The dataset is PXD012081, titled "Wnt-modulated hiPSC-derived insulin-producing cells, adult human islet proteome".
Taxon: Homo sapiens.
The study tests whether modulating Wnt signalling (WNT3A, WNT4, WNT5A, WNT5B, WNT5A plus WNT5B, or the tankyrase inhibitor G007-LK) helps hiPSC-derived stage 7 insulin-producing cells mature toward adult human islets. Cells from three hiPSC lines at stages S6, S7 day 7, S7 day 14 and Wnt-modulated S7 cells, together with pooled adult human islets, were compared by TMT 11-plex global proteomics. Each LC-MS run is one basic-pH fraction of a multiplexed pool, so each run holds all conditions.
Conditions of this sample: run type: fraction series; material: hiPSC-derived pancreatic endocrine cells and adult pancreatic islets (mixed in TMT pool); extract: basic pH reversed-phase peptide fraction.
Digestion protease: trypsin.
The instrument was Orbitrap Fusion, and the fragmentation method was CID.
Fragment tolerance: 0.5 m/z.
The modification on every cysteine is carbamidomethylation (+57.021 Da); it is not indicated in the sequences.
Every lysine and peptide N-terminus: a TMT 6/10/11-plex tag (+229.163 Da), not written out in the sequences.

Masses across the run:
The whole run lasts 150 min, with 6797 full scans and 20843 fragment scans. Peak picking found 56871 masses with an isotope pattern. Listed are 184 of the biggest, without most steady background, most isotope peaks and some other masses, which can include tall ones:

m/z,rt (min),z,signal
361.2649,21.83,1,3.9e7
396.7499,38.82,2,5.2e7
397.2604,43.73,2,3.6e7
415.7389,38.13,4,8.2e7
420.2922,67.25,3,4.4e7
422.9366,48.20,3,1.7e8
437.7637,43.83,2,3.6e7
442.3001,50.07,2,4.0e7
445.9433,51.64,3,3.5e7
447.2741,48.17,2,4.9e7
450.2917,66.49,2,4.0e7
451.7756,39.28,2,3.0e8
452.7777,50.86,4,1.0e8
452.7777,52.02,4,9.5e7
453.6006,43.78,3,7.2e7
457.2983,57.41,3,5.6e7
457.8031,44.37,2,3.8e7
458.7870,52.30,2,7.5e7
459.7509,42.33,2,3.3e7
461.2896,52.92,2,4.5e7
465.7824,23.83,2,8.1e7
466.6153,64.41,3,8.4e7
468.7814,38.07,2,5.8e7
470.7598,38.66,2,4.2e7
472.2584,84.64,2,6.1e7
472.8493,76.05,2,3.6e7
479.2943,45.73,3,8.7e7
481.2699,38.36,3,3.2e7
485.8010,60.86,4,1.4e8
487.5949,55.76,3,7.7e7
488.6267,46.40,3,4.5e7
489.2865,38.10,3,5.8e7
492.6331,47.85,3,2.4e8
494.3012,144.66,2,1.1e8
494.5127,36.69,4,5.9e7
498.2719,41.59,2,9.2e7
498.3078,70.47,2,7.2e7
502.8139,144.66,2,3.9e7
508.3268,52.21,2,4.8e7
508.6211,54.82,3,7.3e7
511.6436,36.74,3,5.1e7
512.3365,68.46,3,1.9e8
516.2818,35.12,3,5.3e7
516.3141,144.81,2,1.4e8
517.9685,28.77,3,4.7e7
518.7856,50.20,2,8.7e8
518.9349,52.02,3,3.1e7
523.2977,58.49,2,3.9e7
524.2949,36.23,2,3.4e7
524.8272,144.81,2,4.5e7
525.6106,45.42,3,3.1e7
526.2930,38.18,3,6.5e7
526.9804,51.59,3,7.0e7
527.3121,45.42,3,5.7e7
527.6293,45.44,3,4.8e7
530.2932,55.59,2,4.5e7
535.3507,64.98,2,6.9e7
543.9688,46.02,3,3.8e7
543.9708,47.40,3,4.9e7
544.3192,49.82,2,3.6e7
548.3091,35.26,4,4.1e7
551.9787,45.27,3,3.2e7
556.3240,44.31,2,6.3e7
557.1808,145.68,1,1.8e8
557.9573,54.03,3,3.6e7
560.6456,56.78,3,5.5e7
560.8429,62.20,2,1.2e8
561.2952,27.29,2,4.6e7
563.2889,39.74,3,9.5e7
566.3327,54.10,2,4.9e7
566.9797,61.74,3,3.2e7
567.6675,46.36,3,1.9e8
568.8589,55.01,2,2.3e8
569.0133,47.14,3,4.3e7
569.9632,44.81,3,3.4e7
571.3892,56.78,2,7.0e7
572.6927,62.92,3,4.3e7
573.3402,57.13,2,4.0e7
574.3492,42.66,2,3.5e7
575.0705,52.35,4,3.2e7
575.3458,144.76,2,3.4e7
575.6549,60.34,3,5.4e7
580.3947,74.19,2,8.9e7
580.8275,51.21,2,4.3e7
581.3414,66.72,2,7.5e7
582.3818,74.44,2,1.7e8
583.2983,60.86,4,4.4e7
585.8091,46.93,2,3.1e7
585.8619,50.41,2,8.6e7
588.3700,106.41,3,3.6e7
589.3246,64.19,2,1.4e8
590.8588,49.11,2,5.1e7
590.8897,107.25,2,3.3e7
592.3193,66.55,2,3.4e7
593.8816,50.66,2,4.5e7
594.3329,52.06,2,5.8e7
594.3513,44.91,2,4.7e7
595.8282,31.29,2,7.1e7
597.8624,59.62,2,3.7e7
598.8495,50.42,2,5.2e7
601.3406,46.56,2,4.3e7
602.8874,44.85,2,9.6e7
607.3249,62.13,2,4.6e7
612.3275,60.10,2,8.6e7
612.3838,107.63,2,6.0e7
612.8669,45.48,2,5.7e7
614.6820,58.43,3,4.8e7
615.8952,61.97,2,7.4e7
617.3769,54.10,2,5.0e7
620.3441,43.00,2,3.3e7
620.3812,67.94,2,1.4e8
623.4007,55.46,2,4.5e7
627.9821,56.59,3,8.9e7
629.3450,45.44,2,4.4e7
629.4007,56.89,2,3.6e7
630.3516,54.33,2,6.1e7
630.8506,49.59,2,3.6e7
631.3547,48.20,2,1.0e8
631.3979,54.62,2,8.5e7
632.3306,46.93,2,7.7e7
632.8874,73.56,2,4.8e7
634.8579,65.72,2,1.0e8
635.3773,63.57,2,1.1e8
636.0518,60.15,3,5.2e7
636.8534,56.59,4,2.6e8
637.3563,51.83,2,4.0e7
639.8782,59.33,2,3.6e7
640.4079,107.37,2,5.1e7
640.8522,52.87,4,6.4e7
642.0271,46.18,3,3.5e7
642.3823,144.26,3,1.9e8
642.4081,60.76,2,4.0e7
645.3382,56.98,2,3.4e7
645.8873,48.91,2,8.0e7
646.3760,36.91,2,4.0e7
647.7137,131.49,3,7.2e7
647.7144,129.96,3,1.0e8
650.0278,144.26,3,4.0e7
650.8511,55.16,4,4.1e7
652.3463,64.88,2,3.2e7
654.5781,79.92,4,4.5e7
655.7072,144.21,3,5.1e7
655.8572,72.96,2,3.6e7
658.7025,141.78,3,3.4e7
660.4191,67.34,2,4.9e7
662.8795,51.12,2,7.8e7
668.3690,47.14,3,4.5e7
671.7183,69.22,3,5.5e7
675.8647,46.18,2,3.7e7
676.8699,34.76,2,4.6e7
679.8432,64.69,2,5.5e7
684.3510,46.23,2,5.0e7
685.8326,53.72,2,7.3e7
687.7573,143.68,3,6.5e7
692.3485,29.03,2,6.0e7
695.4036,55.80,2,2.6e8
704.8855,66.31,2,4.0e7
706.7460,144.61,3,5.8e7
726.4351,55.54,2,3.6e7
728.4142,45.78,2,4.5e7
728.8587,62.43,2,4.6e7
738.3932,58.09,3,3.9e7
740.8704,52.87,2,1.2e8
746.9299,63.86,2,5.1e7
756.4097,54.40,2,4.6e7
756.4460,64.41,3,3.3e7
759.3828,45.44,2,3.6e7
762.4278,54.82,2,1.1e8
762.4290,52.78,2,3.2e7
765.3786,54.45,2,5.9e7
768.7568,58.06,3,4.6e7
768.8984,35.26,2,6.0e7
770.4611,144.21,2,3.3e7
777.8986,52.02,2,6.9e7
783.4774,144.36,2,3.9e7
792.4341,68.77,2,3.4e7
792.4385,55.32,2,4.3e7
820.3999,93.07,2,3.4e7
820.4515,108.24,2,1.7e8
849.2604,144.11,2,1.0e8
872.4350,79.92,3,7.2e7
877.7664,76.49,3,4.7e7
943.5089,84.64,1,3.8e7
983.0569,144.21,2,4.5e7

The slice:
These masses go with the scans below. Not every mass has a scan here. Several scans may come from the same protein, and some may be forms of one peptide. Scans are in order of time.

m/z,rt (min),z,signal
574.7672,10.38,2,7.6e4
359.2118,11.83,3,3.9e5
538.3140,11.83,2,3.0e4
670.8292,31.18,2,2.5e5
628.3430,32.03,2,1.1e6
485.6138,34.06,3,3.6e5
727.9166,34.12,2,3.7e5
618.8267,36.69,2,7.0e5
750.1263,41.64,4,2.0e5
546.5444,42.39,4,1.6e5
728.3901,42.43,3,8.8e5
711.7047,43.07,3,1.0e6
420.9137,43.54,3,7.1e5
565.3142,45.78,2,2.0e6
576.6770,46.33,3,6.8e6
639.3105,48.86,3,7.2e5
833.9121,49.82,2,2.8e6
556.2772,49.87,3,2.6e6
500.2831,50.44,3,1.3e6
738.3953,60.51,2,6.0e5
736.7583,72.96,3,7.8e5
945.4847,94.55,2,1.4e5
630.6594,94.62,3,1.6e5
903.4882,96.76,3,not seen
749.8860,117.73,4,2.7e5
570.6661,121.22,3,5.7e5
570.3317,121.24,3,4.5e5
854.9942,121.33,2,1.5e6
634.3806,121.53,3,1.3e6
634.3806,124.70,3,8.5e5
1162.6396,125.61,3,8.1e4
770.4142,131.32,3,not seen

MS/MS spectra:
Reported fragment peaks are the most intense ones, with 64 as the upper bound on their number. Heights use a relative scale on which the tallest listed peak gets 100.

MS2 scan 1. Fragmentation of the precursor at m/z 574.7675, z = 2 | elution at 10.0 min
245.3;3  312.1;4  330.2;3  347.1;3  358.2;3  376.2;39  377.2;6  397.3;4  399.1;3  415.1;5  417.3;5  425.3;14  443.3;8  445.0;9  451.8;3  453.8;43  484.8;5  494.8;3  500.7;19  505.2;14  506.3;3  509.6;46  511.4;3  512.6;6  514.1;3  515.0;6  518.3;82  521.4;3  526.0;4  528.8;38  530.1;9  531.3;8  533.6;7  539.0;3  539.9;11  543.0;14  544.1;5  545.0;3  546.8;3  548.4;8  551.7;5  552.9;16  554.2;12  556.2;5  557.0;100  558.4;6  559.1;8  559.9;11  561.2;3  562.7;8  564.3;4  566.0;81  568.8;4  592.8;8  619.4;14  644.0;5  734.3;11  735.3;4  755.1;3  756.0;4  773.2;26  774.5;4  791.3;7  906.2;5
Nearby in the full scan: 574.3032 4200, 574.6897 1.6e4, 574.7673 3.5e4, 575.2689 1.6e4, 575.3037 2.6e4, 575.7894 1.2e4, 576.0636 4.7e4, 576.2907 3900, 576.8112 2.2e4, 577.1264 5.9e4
ID: unidentified

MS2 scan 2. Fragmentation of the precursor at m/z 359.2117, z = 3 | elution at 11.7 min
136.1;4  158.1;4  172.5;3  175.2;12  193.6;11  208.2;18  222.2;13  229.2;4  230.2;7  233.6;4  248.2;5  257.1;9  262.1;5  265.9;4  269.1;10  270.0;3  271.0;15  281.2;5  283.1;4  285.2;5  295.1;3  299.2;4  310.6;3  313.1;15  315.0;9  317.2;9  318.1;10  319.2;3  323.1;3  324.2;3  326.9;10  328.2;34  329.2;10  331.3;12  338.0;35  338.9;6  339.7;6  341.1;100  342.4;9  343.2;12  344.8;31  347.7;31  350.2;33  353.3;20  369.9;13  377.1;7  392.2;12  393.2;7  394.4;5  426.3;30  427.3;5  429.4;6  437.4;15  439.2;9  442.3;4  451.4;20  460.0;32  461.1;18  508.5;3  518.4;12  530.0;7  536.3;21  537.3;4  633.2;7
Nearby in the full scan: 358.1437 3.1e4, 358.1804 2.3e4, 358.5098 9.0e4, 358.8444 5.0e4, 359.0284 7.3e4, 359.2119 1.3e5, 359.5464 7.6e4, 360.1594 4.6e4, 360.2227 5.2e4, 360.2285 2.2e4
ID: RGPPTYR
Certainty: 0.99
From: Laminin subunit alpha-1 (LAMA1, P25391)
Peak labels:
m/z 136.1: imm. Y
m/z 175.2: y1
m/z 193.6: b1++
m/z 222.2: b2++
m/z 269.1: y4++
m/z 271.0: b3++
m/z 317.2: y5++
m/z 338.0: y2
m/z 353.3: p-H2O+++
m/z 369.9: b5++
m/z 426.3: b2-NH3
m/z 427.3: b2-NH3 isotope
m/z 439.2: y3
m/z 451.4: b6++
m/z 536.3: y4
m/z 537.3: y4 isotope
m/z 633.2: y5

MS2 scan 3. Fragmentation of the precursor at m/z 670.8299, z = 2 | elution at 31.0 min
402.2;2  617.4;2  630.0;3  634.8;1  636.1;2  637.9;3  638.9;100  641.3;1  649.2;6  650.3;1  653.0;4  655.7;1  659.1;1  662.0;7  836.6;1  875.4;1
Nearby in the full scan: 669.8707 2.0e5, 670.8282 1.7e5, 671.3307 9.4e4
ID: GDVGTSCLM(+15.99)R
Certainty: 0.60
From: Zinc finger BED domain-containing protein 4 (ZBED4, O75132), if the peptide is right
Peak labels:
m/z 662.0: p-H2O++

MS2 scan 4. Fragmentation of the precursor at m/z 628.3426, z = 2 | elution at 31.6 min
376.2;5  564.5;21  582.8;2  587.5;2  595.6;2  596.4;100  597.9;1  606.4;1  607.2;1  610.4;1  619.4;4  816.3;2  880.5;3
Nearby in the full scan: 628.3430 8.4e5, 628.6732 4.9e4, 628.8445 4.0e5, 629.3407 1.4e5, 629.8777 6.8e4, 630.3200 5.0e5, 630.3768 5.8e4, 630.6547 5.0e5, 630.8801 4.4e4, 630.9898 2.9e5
ID: AM(+15.99)GIM(+15.99)DK
Certainty: 0.60
From: Nipped-B-like protein (NIPBL, Q6KC79), if the peptide is right
Peak labels:
m/z 376.2: y1
m/z 619.4: p-H2O++
m/z 880.5: b6

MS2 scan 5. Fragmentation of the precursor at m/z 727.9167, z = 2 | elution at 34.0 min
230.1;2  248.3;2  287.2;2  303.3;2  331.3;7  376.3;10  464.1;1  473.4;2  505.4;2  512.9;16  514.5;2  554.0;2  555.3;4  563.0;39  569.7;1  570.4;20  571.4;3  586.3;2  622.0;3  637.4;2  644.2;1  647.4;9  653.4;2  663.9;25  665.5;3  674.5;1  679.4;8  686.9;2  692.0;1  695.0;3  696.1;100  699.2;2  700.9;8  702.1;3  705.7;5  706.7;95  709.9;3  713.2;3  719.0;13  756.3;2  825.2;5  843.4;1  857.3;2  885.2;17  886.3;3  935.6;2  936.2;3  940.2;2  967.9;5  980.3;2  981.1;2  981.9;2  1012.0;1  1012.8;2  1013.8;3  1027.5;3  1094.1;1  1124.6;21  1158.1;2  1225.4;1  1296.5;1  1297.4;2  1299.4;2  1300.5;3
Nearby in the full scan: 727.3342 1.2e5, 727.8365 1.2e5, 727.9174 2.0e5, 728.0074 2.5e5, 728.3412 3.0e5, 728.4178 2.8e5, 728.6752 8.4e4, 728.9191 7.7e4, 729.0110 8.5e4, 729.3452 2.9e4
ID: TPPSSGEPPK
Certainty: 0.99
From: Microtubule-associated protein tau (MAPT, P10636)
Peak labels:
m/z 331.3: b1
m/z 376.3: y1
m/z 505.4: y8-H2O++
m/z 563.0: y9++
m/z 570.4: y3
m/z 571.4: y3 isotope
m/z 719.0: p-H2O++
m/z 1027.5: y8
m/z 1124.6: y9

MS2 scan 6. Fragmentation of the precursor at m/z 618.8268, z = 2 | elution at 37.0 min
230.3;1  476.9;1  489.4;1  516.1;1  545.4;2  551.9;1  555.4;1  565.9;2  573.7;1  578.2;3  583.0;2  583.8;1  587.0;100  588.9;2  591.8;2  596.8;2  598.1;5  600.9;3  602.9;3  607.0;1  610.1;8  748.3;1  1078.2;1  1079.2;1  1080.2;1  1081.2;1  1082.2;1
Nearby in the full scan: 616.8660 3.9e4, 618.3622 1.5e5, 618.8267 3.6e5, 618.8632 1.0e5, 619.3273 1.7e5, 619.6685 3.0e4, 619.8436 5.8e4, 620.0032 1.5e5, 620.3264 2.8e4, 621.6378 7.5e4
ID: M(+15.99)LEENLSR
Certainty: 0.60
From: Laminin subunit alpha-1 (LAMA1, P25391), if the peptide is right
Peak labels:
m/z 610.1: p-H2O++
m/z 748.3: b4

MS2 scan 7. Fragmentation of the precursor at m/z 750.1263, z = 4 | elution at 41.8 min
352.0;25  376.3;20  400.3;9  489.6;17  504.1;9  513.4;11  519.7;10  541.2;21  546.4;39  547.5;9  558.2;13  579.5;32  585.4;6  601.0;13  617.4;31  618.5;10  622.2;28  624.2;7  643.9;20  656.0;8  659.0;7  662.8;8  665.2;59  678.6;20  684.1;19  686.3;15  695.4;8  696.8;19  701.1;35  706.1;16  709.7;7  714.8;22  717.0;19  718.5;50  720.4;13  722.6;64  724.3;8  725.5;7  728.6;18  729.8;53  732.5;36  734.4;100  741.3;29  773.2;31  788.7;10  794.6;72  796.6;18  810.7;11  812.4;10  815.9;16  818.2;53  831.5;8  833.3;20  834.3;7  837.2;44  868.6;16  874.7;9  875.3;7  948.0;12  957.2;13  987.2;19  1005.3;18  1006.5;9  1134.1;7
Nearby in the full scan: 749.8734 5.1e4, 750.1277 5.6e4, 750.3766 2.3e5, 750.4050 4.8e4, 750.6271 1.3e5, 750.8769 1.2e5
ID: KDQGGYTM(+15.99)HQDQEGDTDAGLK
Certainty: 0.99
From: Microtubule-associated protein tau (MAPT, P10636)
Peak labels:
m/z 376.3: y1
m/z 546.4: y3
m/z 547.5: y3 isotope
m/z 579.5: b11+++
m/z 617.4: y4
m/z 618.5: y4 isotope
m/z 665.2: b13+++
m/z 678.6: b8++
m/z 722.6: b15+++
m/z 732.5: y5
m/z 794.6: b17+++
m/z 818.2: b18+++
m/z 837.2: b19+++
m/z 868.6: b11++

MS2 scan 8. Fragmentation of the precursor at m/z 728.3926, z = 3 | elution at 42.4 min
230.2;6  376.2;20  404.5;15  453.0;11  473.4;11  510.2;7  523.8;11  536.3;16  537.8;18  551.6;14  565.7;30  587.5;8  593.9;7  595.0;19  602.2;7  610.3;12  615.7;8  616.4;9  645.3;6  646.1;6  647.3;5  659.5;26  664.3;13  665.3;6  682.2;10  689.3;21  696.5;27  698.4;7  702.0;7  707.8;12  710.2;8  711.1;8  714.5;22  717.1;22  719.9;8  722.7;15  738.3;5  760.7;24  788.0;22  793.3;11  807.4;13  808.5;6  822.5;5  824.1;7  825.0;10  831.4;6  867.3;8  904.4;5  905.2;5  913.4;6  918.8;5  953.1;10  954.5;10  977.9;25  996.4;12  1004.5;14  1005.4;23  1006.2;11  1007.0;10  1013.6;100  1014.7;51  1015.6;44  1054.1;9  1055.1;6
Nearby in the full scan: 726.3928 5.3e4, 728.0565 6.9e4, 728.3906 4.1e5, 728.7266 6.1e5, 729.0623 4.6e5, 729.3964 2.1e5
ID: KYGPPQTCEQCK
Certainty: 0.99
From: Protein FAM76B (FAM76B, Q5HYJ3)
Peak labels:
m/z 376.2: y1
m/z 404.5: b3++
m/z 453.0: b4++
m/z 536.3: y2
m/z 565.7: b6++
m/z 587.5: b1
m/z 615.7: b7++
m/z 664.3: y3
m/z 665.3: y3 isotope
m/z 689.3: y9++
m/z 760.7: b9++
m/z 793.3: y4
m/z 807.4: b3
m/z 808.5: b3 isotope

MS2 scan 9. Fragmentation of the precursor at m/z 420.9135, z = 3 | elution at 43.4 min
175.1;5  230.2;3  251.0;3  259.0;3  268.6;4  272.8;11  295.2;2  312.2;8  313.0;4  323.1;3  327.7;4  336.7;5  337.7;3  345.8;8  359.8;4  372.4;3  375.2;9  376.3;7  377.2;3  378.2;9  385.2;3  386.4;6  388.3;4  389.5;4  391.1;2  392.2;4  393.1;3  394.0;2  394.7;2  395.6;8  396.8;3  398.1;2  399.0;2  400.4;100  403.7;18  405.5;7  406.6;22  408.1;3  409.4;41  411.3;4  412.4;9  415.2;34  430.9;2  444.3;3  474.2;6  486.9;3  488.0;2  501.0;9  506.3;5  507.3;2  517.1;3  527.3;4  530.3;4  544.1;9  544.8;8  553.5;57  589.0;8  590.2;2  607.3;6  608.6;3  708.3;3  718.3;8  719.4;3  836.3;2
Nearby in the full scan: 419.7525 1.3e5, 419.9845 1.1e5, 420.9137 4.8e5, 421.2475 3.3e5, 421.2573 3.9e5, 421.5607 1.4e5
ID: YLTTQLHR
Certainty: 0.99
From: Cytosolic endo-beta-N-acetylglucosaminidase (ENGASE, Q8NFI3)
Peak labels:
m/z 175.1: y1
m/z 312.2: y2
m/z 378.2: y6++
m/z 415.2: p-H2O+++
m/z 506.3: b2
m/z 507.3: b2 isotope
m/z 544.1: b7++
m/z 553.5: y4
m/z 607.3: b3
m/z 708.3: b4
m/z 836.3: b5

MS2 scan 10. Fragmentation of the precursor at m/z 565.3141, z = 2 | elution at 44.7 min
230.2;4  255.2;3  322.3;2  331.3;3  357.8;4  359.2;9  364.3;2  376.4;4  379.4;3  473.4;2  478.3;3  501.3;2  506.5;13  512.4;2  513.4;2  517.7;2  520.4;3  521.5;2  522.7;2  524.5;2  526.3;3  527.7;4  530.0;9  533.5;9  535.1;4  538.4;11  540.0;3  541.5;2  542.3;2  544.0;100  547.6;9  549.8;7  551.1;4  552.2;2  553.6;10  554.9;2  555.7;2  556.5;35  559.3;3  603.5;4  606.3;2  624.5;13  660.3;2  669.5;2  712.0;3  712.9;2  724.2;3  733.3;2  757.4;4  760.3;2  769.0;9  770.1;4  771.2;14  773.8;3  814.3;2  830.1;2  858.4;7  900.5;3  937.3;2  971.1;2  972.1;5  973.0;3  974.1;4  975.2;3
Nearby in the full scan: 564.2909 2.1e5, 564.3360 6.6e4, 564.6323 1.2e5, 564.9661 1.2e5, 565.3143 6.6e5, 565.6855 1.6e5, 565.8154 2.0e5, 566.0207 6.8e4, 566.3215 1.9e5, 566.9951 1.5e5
ID: EFPPGTPR
Certainty: 0.99
From: DNA-dependent protein kinase catalytic subunit (PRKDC, P78527)
Peak labels:
m/z 331.3: a1
m/z 359.2: b1
m/z 478.3: a2
m/z 506.5: b2
m/z 556.5: p-H2O++
m/z 603.5: b3
m/z 624.5: y6
m/z 757.4: b5
m/z 858.4: b6

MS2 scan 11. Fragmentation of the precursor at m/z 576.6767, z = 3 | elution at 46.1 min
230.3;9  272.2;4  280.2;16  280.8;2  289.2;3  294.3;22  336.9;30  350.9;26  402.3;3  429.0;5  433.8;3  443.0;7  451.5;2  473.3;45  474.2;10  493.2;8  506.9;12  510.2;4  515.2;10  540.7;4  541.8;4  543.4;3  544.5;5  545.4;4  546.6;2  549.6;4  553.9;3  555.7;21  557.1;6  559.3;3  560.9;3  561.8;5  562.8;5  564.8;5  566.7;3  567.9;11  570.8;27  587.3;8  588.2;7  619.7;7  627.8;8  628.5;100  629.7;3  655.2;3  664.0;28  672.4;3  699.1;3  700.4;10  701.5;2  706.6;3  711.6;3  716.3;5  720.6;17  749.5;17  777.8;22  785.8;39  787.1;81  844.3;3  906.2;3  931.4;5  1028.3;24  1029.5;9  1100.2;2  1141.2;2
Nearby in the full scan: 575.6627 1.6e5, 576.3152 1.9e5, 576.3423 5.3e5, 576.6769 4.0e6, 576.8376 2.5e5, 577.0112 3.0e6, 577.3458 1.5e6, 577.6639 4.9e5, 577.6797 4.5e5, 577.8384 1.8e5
ID: KIPSQQDALGGR
Certainty: 0.99
From: Laminin subunit alpha-1 (LAMA1, P25391)
Peak labels:
m/z 289.2: y3
m/z 294.3: b1++
m/z 350.9: b2++
m/z 402.3: y4
m/z 473.3: y5
m/z 474.2: y5 isotope
m/z 506.9: b5++
m/z 515.2: y10++
m/z 559.3: a1
m/z 587.3: b1
m/z 628.5: b7++
m/z 664.0: b8++
m/z 672.4: a2
m/z 700.4: b2
m/z 701.5: b2 isotope
m/z 716.3: y7
m/z 720.6: b9++
m/z 777.8: b11++
m/z 844.3: y8
m/z 931.4: y9
m/z 1028.3: y10
m/z 1029.5: y10 isotope

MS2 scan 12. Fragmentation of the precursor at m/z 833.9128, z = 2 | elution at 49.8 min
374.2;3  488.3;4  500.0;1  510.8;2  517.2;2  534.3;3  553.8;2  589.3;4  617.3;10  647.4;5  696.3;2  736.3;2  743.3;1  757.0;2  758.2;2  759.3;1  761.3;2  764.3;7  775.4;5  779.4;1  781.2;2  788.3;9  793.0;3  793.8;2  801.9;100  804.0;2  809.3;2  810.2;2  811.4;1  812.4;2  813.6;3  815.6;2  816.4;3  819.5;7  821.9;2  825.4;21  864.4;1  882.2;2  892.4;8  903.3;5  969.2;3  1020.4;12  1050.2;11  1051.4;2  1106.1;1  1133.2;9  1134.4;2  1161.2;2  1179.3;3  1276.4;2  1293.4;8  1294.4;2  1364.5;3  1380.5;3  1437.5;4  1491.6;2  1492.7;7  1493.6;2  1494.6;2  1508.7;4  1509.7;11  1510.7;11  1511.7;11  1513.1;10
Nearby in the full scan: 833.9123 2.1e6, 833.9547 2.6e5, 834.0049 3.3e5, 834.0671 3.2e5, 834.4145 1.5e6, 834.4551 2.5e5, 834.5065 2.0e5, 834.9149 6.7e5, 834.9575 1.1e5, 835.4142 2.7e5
ID: GSNEFQQLCAQR
Certainty: 0.99
From: Fibrillin-3 (FBN3, Q75N90)
Peak labels:
m/z 488.3: b3
m/z 517.2: y4-NH3
m/z 534.3: y4
m/z 589.3: a4
m/z 617.3: b4
m/z 736.3: a5
m/z 764.3: b5
m/z 775.4: y6
m/z 892.4: b6
m/z 903.3: y7
m/z 1020.4: b7
m/z 1050.2: y8
m/z 1051.4: y8 isotope
m/z 1133.2: b8
m/z 1134.4: b8 isotope
m/z 1179.3: y9
m/z 1364.5: b10
m/z 1380.5: y11
m/z 1492.7: b11
m/z 1493.6: b11 isotope

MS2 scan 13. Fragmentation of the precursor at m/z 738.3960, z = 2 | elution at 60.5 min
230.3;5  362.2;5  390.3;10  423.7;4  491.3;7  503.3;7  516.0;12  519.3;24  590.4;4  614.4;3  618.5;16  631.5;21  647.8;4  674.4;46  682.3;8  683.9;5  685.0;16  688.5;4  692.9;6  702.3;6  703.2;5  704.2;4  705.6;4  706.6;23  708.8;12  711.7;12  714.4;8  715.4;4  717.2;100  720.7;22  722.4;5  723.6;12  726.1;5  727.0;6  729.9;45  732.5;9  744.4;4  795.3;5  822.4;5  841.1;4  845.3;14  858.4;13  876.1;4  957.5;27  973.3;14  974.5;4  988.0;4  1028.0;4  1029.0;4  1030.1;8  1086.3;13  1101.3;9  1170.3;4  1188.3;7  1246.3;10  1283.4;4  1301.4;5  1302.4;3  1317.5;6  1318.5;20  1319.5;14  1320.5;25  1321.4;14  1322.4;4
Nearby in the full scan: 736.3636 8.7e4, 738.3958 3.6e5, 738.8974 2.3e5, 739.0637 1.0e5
ID: CEVNLQGASLR
Certainty: 0.99
From: Fibrillin-3 (FBN3, Q75N90)
Peak labels:
m/z 362.2: a1
m/z 390.3: b1
m/z 491.3: a2
m/z 503.3: y5
m/z 519.3: b2
m/z 590.4: a3
m/z 618.5: b3
m/z 631.5: y6
m/z 714.4: b4-H2O
m/z 732.5: b4
m/z 744.4: y7
m/z 845.3: b5
m/z 858.4: y8
m/z 957.5: y9
m/z 973.3: b6
m/z 1086.3: y10
m/z 1101.3: b8
m/z 1188.3: b9
m/z 1301.4: b10
m/z 1302.4: b10 isotope

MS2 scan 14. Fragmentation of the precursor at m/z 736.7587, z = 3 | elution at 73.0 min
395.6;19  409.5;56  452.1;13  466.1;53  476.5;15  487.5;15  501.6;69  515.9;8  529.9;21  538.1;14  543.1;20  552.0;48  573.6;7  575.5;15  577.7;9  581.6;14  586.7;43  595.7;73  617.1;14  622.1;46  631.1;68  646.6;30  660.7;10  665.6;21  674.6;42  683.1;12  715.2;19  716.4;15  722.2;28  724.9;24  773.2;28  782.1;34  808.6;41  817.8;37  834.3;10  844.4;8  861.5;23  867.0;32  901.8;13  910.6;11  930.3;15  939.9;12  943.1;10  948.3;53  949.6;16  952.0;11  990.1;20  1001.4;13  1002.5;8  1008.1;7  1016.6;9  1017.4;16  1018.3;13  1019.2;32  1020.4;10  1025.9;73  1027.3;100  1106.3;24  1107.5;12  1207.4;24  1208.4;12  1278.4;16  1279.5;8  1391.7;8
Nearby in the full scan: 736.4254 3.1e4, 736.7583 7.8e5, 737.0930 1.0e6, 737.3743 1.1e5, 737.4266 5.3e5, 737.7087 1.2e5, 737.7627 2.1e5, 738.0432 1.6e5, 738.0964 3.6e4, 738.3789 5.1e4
ID: TKELATSASQSAVSTLR
Certainty: 0.99
From: Laminin subunit alpha-1 (LAMA1, P25391)
Peak labels:
m/z 409.5: b3++
m/z 552.0: b6++
m/z 631.1: b8++
m/z 674.6: b9++
m/z 715.2: y7-H2O
m/z 782.1: b11++
m/z 817.8: b12++
m/z 844.4: y8-NH3
m/z 861.5: y8
m/z 867.0: b13++
m/z 910.6: b14++
m/z 939.9: y16++
m/z 948.3: y9
m/z 952.0: b15-H2O++
m/z 1001.4: b5 or y10-H2O
m/z 1017.4: b16++
m/z 1019.2: y10
m/z 1020.4: y10 isotope
m/z 1106.3: y11
m/z 1207.4: y12
m/z 1208.4: y12 isotope
m/z 1278.4: y13
m/z 1279.5: y13 isotope
m/z 1391.7: y14

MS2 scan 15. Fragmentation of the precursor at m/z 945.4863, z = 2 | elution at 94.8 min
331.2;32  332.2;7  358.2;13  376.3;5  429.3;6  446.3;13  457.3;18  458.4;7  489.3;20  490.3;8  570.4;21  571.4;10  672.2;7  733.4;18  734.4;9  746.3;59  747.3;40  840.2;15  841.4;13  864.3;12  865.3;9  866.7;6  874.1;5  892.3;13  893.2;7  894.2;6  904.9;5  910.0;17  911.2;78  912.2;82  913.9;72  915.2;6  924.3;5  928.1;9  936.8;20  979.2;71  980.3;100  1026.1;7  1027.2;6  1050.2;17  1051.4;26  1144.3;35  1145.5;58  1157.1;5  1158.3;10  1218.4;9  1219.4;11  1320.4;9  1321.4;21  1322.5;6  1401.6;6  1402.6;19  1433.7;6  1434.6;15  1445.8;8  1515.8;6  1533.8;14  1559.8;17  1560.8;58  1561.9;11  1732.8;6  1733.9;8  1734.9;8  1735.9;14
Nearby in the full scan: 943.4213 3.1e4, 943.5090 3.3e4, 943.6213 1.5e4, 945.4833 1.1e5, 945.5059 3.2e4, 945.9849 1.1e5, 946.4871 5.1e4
ID: QVIYMDAPAPEN(+0.98)GVR
Certainty: 0.98
From: Laminin subunit alpha-1 (LAMA1, P25391)
Peak labels:
m/z 331.2: y3
m/z 358.2: b1
m/z 446.3: y4
m/z 457.3: b2
m/z 458.4: b2 isotope
m/z 570.4: b3
m/z 571.4: b3 isotope
m/z 672.2: y6
m/z 733.4: b4
m/z 734.4: b4 isotope
m/z 840.2: y8
m/z 864.3: b5
m/z 911.2: y9
m/z 936.8: p-H2O++
m/z 979.2: b6
m/z 1218.4: b9
m/z 1320.4: y12
m/z 1433.7: y13
m/z 1515.8: y14-NH3
m/z 1559.8: b12

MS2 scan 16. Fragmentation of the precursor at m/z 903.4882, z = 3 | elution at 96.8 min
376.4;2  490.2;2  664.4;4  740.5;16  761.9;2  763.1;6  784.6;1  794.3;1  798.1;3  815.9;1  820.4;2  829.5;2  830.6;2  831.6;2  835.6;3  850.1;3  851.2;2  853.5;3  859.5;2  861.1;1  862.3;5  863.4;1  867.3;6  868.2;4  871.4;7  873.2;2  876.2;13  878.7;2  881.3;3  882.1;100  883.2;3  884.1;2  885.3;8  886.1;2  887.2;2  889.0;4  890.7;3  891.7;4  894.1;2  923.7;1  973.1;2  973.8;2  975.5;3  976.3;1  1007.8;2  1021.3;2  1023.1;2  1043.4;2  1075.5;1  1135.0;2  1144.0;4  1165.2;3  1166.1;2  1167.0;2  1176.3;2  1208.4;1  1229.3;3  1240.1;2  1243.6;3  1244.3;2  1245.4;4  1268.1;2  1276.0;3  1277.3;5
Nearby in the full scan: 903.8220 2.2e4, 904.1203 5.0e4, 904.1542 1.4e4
ID: QHQNTM(+15.99)EDKFIVCLNK
Certainty: 0.99
From: DNA-dependent protein kinase catalytic subunit (PRKDC, P78527)
Peak labels:
m/z 740.5: y8++ or b14+++
m/z 763.1: y4
m/z 798.1: y9++
m/z 867.3: b10++
m/z 975.5: y6
m/z 1229.3: b8

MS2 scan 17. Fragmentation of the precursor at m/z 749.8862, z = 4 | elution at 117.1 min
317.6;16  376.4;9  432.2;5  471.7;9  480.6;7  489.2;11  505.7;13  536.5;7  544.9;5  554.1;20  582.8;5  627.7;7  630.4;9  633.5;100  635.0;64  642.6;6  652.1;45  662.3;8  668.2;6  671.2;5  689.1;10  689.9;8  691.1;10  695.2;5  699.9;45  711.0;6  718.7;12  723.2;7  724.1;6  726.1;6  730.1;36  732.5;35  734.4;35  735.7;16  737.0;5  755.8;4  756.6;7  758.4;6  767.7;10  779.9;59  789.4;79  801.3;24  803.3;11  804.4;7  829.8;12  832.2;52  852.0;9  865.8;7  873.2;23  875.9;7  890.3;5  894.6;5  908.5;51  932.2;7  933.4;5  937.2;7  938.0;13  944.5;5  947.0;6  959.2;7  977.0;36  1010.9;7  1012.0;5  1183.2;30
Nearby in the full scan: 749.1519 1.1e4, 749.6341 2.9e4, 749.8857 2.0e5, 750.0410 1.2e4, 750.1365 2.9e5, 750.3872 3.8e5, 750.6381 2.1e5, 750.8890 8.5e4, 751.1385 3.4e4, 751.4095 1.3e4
ID: DM(+15.99)NETLPGERPDTIHLEGLPCK
Certainty: 0.30
From: A-kinase anchor protein 17A (AKAP17A, Q02040), if the peptide is right
Peak labels:
m/z 376.4: y1
m/z 536.5: y2
m/z 633.5: y3
m/z 695.2: b10++
m/z 732.5: b17+++
m/z 756.6: y11++
m/z 801.3: b12++

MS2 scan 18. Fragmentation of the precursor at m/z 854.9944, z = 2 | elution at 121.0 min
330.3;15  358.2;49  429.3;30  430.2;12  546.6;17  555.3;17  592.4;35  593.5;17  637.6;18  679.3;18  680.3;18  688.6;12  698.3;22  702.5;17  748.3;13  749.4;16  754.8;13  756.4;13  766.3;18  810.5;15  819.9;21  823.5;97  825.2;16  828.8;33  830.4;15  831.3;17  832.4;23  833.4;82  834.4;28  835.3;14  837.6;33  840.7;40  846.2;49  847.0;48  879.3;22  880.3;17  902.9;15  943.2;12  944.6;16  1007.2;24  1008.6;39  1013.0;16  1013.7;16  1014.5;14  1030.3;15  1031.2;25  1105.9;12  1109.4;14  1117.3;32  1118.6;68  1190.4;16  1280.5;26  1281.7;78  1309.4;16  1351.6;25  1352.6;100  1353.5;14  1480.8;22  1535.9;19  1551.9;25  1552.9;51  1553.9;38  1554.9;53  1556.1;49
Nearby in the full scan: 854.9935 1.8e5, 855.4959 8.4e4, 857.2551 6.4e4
ID: QAYSSLQTVTLLR
Certainty: 0.99
From: Atrial natriuretic peptide receptor 3 (NPR3, P17342)
Peak labels:
m/z 358.2: b1
m/z 429.3: b2
m/z 430.2: b2 isotope
m/z 592.4: b3
m/z 593.5: b3 isotope
m/z 679.3: b4
m/z 702.5: y6
m/z 748.3: b5-H2O
m/z 749.4: b5-NH3
m/z 766.3: b5
m/z 830.4: y7
m/z 846.2: p-H2O++
m/z 879.3: b6
m/z 943.2: y8
m/z 1007.2: b7
m/z 1030.3: y9
m/z 1117.3: y10
m/z 1190.4: b9-NH3
m/z 1280.5: y11
m/z 1351.6: y12

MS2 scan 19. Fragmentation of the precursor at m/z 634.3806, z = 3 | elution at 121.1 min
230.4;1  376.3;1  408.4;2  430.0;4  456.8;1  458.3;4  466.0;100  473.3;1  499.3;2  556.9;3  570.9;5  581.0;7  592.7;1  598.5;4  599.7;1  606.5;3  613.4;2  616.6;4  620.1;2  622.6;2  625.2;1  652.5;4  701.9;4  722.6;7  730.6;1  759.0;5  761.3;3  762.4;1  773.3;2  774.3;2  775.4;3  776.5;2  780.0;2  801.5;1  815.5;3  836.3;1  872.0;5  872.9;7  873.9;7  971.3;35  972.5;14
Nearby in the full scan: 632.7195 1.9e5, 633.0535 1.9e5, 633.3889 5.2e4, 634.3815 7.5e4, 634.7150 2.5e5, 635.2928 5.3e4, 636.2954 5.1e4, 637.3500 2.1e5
ID: LDKDPIYVGGLPR
Certainty: 0.99
From: Laminin subunit alpha-1 (LAMA1, P25391)
Peak labels:
m/z 458.3: b2
m/z 466.0: b4++
m/z 570.9: b6++
m/z 598.5: y6
m/z 652.5: b7++
m/z 701.9: b8++
m/z 722.6: y11++
m/z 759.0: b10++
m/z 761.3: y7
m/z 762.4: y7 isotope
m/z 780.0: y12++
m/z 971.3: y9
m/z 972.5: y9 isotope

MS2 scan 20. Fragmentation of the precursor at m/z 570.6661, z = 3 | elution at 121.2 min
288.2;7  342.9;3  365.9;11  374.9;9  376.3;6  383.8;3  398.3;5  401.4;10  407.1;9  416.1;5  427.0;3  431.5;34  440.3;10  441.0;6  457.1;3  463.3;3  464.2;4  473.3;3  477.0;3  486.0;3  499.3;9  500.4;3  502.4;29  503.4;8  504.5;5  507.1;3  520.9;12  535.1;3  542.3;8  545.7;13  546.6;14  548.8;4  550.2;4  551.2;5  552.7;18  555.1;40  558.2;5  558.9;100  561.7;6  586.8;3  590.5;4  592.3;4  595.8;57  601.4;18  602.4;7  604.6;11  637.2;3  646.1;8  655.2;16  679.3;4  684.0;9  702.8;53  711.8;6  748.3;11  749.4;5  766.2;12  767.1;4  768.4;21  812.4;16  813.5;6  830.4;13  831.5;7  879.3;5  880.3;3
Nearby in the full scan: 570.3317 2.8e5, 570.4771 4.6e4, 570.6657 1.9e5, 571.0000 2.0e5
ID: QAYSSLQTVTLLR isolated at M+1
Certainty: 0.99
From: Atrial natriuretic peptide receptor 3 (NPR3, P17342)
Peak labels:
m/z 288.2: y2
m/z 401.4: y3
m/z 431.5: b6-H2O++
m/z 440.3: b6++
m/z 502.4: y4
m/z 503.4: y4 isotope
m/z 555.1: b8++
m/z 592.3: b3
m/z 601.4: y5
m/z 602.4: y5 isotope
m/z 604.6: b9++
m/z 646.1: b10-H2O++
m/z 655.2: b10++
m/z 679.3: b4
m/z 766.2: b5
m/z 767.1: b5 isotope
m/z 768.4: b12++
m/z 830.4: y7
m/z 831.5: y7 isotope

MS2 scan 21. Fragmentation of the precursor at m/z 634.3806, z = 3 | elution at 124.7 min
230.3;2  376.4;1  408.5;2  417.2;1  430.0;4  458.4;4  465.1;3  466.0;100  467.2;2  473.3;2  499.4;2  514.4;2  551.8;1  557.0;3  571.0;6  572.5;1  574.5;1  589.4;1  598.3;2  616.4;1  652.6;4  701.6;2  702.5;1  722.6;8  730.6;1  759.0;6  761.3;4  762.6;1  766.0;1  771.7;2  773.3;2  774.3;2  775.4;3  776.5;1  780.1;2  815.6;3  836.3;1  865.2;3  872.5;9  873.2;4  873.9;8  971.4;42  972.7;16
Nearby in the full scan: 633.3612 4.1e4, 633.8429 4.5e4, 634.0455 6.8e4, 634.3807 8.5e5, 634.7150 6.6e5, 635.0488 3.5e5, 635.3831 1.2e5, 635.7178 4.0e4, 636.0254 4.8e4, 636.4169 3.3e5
The same precursor as scan 19, but 4 min later. Recurring here: scan 19's b6++, b7++, b10++, y6, y7, y9, y11++ and y12++.
ID: LDKDPIYVGGLPR
Certainty: 0.99
From: Laminin subunit alpha-1 (LAMA1, P25391)
Peak labels:
m/z 458.4: b2
m/z 466.0: b4++
m/z 499.4: y5
m/z 571.0: b6++
m/z 598.3: y6
m/z 652.6: b7++
m/z 722.6: y11++
m/z 759.0: b10++
m/z 761.3: y7
m/z 780.1: y12++
m/z 971.4: y9

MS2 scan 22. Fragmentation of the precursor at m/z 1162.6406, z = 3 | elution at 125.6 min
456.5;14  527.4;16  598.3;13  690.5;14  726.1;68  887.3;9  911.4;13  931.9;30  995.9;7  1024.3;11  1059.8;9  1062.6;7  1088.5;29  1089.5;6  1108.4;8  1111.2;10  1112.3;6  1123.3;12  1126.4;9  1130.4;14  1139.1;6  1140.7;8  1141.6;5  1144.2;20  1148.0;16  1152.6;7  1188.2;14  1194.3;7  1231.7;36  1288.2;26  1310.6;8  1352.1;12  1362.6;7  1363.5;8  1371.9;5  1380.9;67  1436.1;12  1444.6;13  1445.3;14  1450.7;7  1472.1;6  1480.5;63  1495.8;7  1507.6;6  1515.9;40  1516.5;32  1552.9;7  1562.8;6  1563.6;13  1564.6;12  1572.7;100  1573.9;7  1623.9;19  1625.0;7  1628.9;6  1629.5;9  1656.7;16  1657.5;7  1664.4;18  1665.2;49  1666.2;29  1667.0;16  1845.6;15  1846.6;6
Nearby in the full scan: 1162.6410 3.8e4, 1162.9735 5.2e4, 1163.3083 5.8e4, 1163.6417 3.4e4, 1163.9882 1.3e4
ID: ILAAQGQLSAQGGAQPSVEAPAAPRPTATQLTR
Certainty: 0.99
From: Mitochondrial glutamate carrier 1 (SLC25A22, Q9H936)
Peak labels:
m/z 456.5: b2 or b7++
m/z 527.4: b3
m/z 598.3: b4
m/z 690.5: y13++
m/z 726.1: y14++ or y22+++
m/z 887.3: y8
m/z 911.4: b7
m/z 931.9: y18++
m/z 995.9: y19++
m/z 1088.5: y22++
m/z 1140.7: y10
m/z 1141.6: y10 isotope
m/z 1152.6: y23++
m/z 1188.2: y24++
m/z 1231.7: y25++
m/z 1288.2: y26++
m/z 1310.6: b11
m/z 1352.1: y27++
m/z 1362.6: y13-NH3
m/z 1371.9: y28-H2O++
m/z 1380.9: y28++
m/z 1444.6: y29++
m/z 1450.7: y14
m/z 1480.5: y30++
m/z 1495.8: b14
m/z 1515.9: y31++
m/z 1562.8: y15-NH3
m/z 1572.7: y32++
m/z 1623.9: b15
m/z 1625.0: b15 isotope
m/z 1656.7: b32++

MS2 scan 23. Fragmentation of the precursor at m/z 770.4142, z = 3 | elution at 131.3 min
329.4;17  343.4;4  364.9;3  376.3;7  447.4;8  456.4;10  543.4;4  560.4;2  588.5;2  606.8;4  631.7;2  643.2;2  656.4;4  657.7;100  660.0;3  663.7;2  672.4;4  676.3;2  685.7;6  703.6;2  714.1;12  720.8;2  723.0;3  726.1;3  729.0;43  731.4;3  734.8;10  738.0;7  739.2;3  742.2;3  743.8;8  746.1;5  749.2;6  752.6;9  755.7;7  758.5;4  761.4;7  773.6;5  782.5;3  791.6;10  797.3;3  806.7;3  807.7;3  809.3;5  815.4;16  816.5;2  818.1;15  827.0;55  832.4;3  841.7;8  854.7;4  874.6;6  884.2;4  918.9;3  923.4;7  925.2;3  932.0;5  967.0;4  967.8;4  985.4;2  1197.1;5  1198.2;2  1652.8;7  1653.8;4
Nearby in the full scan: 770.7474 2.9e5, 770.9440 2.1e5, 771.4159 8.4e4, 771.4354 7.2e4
ID: no peptide assigned

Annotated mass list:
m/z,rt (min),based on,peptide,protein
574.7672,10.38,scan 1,unknown,-
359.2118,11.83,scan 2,RGPPTYR,LAMA1
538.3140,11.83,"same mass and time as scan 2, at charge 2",RGPPTYR,LAMA1
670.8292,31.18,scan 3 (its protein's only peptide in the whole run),GDVGTSCLM(+15.99)R (uncertain),"ZBED4, if the peptide is right (rests on one peptide)"
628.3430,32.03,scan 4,AM(+15.99)GIM(+15.99)DK (uncertain),"NIPBL, if the peptide is right"
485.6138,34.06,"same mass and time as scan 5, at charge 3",TPPSSGEPPK,MAPT
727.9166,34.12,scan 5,TPPSSGEPPK,MAPT
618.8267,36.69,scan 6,M(+15.99)LEENLSR (uncertain),"LAMA1, if the peptide is right"
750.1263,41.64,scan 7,KDQGGYTM(+15.99)HQDQEGDTDAGLK,MAPT
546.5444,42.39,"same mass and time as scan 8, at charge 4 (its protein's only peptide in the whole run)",KYGPPQTCEQCK,FAM76B (rests on one peptide)
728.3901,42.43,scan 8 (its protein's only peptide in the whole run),KYGPPQTCEQCK,FAM76B (rests on one peptide)
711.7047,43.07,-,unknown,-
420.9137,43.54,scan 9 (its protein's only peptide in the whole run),YLTTQLHR,ENGASE (rests on one peptide)
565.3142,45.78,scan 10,EFPPGTPR,PRKDC
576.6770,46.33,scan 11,KIPSQQDALGGR,LAMA1
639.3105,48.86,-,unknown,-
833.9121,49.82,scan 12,GSNEFQQLCAQR,FBN3
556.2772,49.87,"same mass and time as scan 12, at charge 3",GSNEFQQLCAQR,FBN3
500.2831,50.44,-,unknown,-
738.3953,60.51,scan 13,CEVNLQGASLR,FBN3
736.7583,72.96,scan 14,TKELATSASQSAVSTLR,LAMA1
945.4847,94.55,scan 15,QVIYMDAPAPEN(+0.98)GVR,LAMA1
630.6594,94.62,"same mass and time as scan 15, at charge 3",QVIYMDAPAPEN(+0.98)GVR,LAMA1
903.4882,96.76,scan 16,QHQNTM(+15.99)EDKFIVCLNK,PRKDC
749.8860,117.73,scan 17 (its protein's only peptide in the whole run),DM(+15.99)NETLPGERPDTIHLEGLPCK (only a guess),"AKAP17A, if the peptide is right (rests on one peptide)"
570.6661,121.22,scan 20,QAYSSLQTVTLLR isolated at M+1,NPR3
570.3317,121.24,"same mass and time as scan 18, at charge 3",QAYSSLQTVTLLR,NPR3
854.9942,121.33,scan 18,QAYSSLQTVTLLR,NPR3
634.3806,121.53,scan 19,LDKDPIYVGGLPR,LAMA1
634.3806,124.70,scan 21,LDKDPIYVGGLPR,LAMA1
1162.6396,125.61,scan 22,ILAAQGQLSAQGGAQPSVEAPAAPRPTATQLTR,SLC25A22
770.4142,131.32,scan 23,unknown,-

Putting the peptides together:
- Scans 2, 11, 14, 15, 19 and 21: 5 peptides of Laminin subunit alpha-1 (LAMA1, P25391). These scans cover residues 169-175, 538-549, 1268-1282, 2011-2027 and 2429-2441 of its 3075 residues. Scan 6 may belong here too.
- Scans 5 and 7: 2 peptides of Microtubule-associated protein tau (MAPT, P10636). These scans cover residues 24-44 and 498-507 of its 758 residues.
- Scans 10 and 16: 2 peptides of DNA-dependent protein kinase catalytic subunit (PRKDC, P78527). These scans cover residues 1728-1735 and 2351-2366 of its 4128 residues.
- Scans 12 and 13: 2 peptides of Fibrillin-3 (FBN3, Q75N90). These scans cover residues 338-349 and 821-831 of its 2809 residues.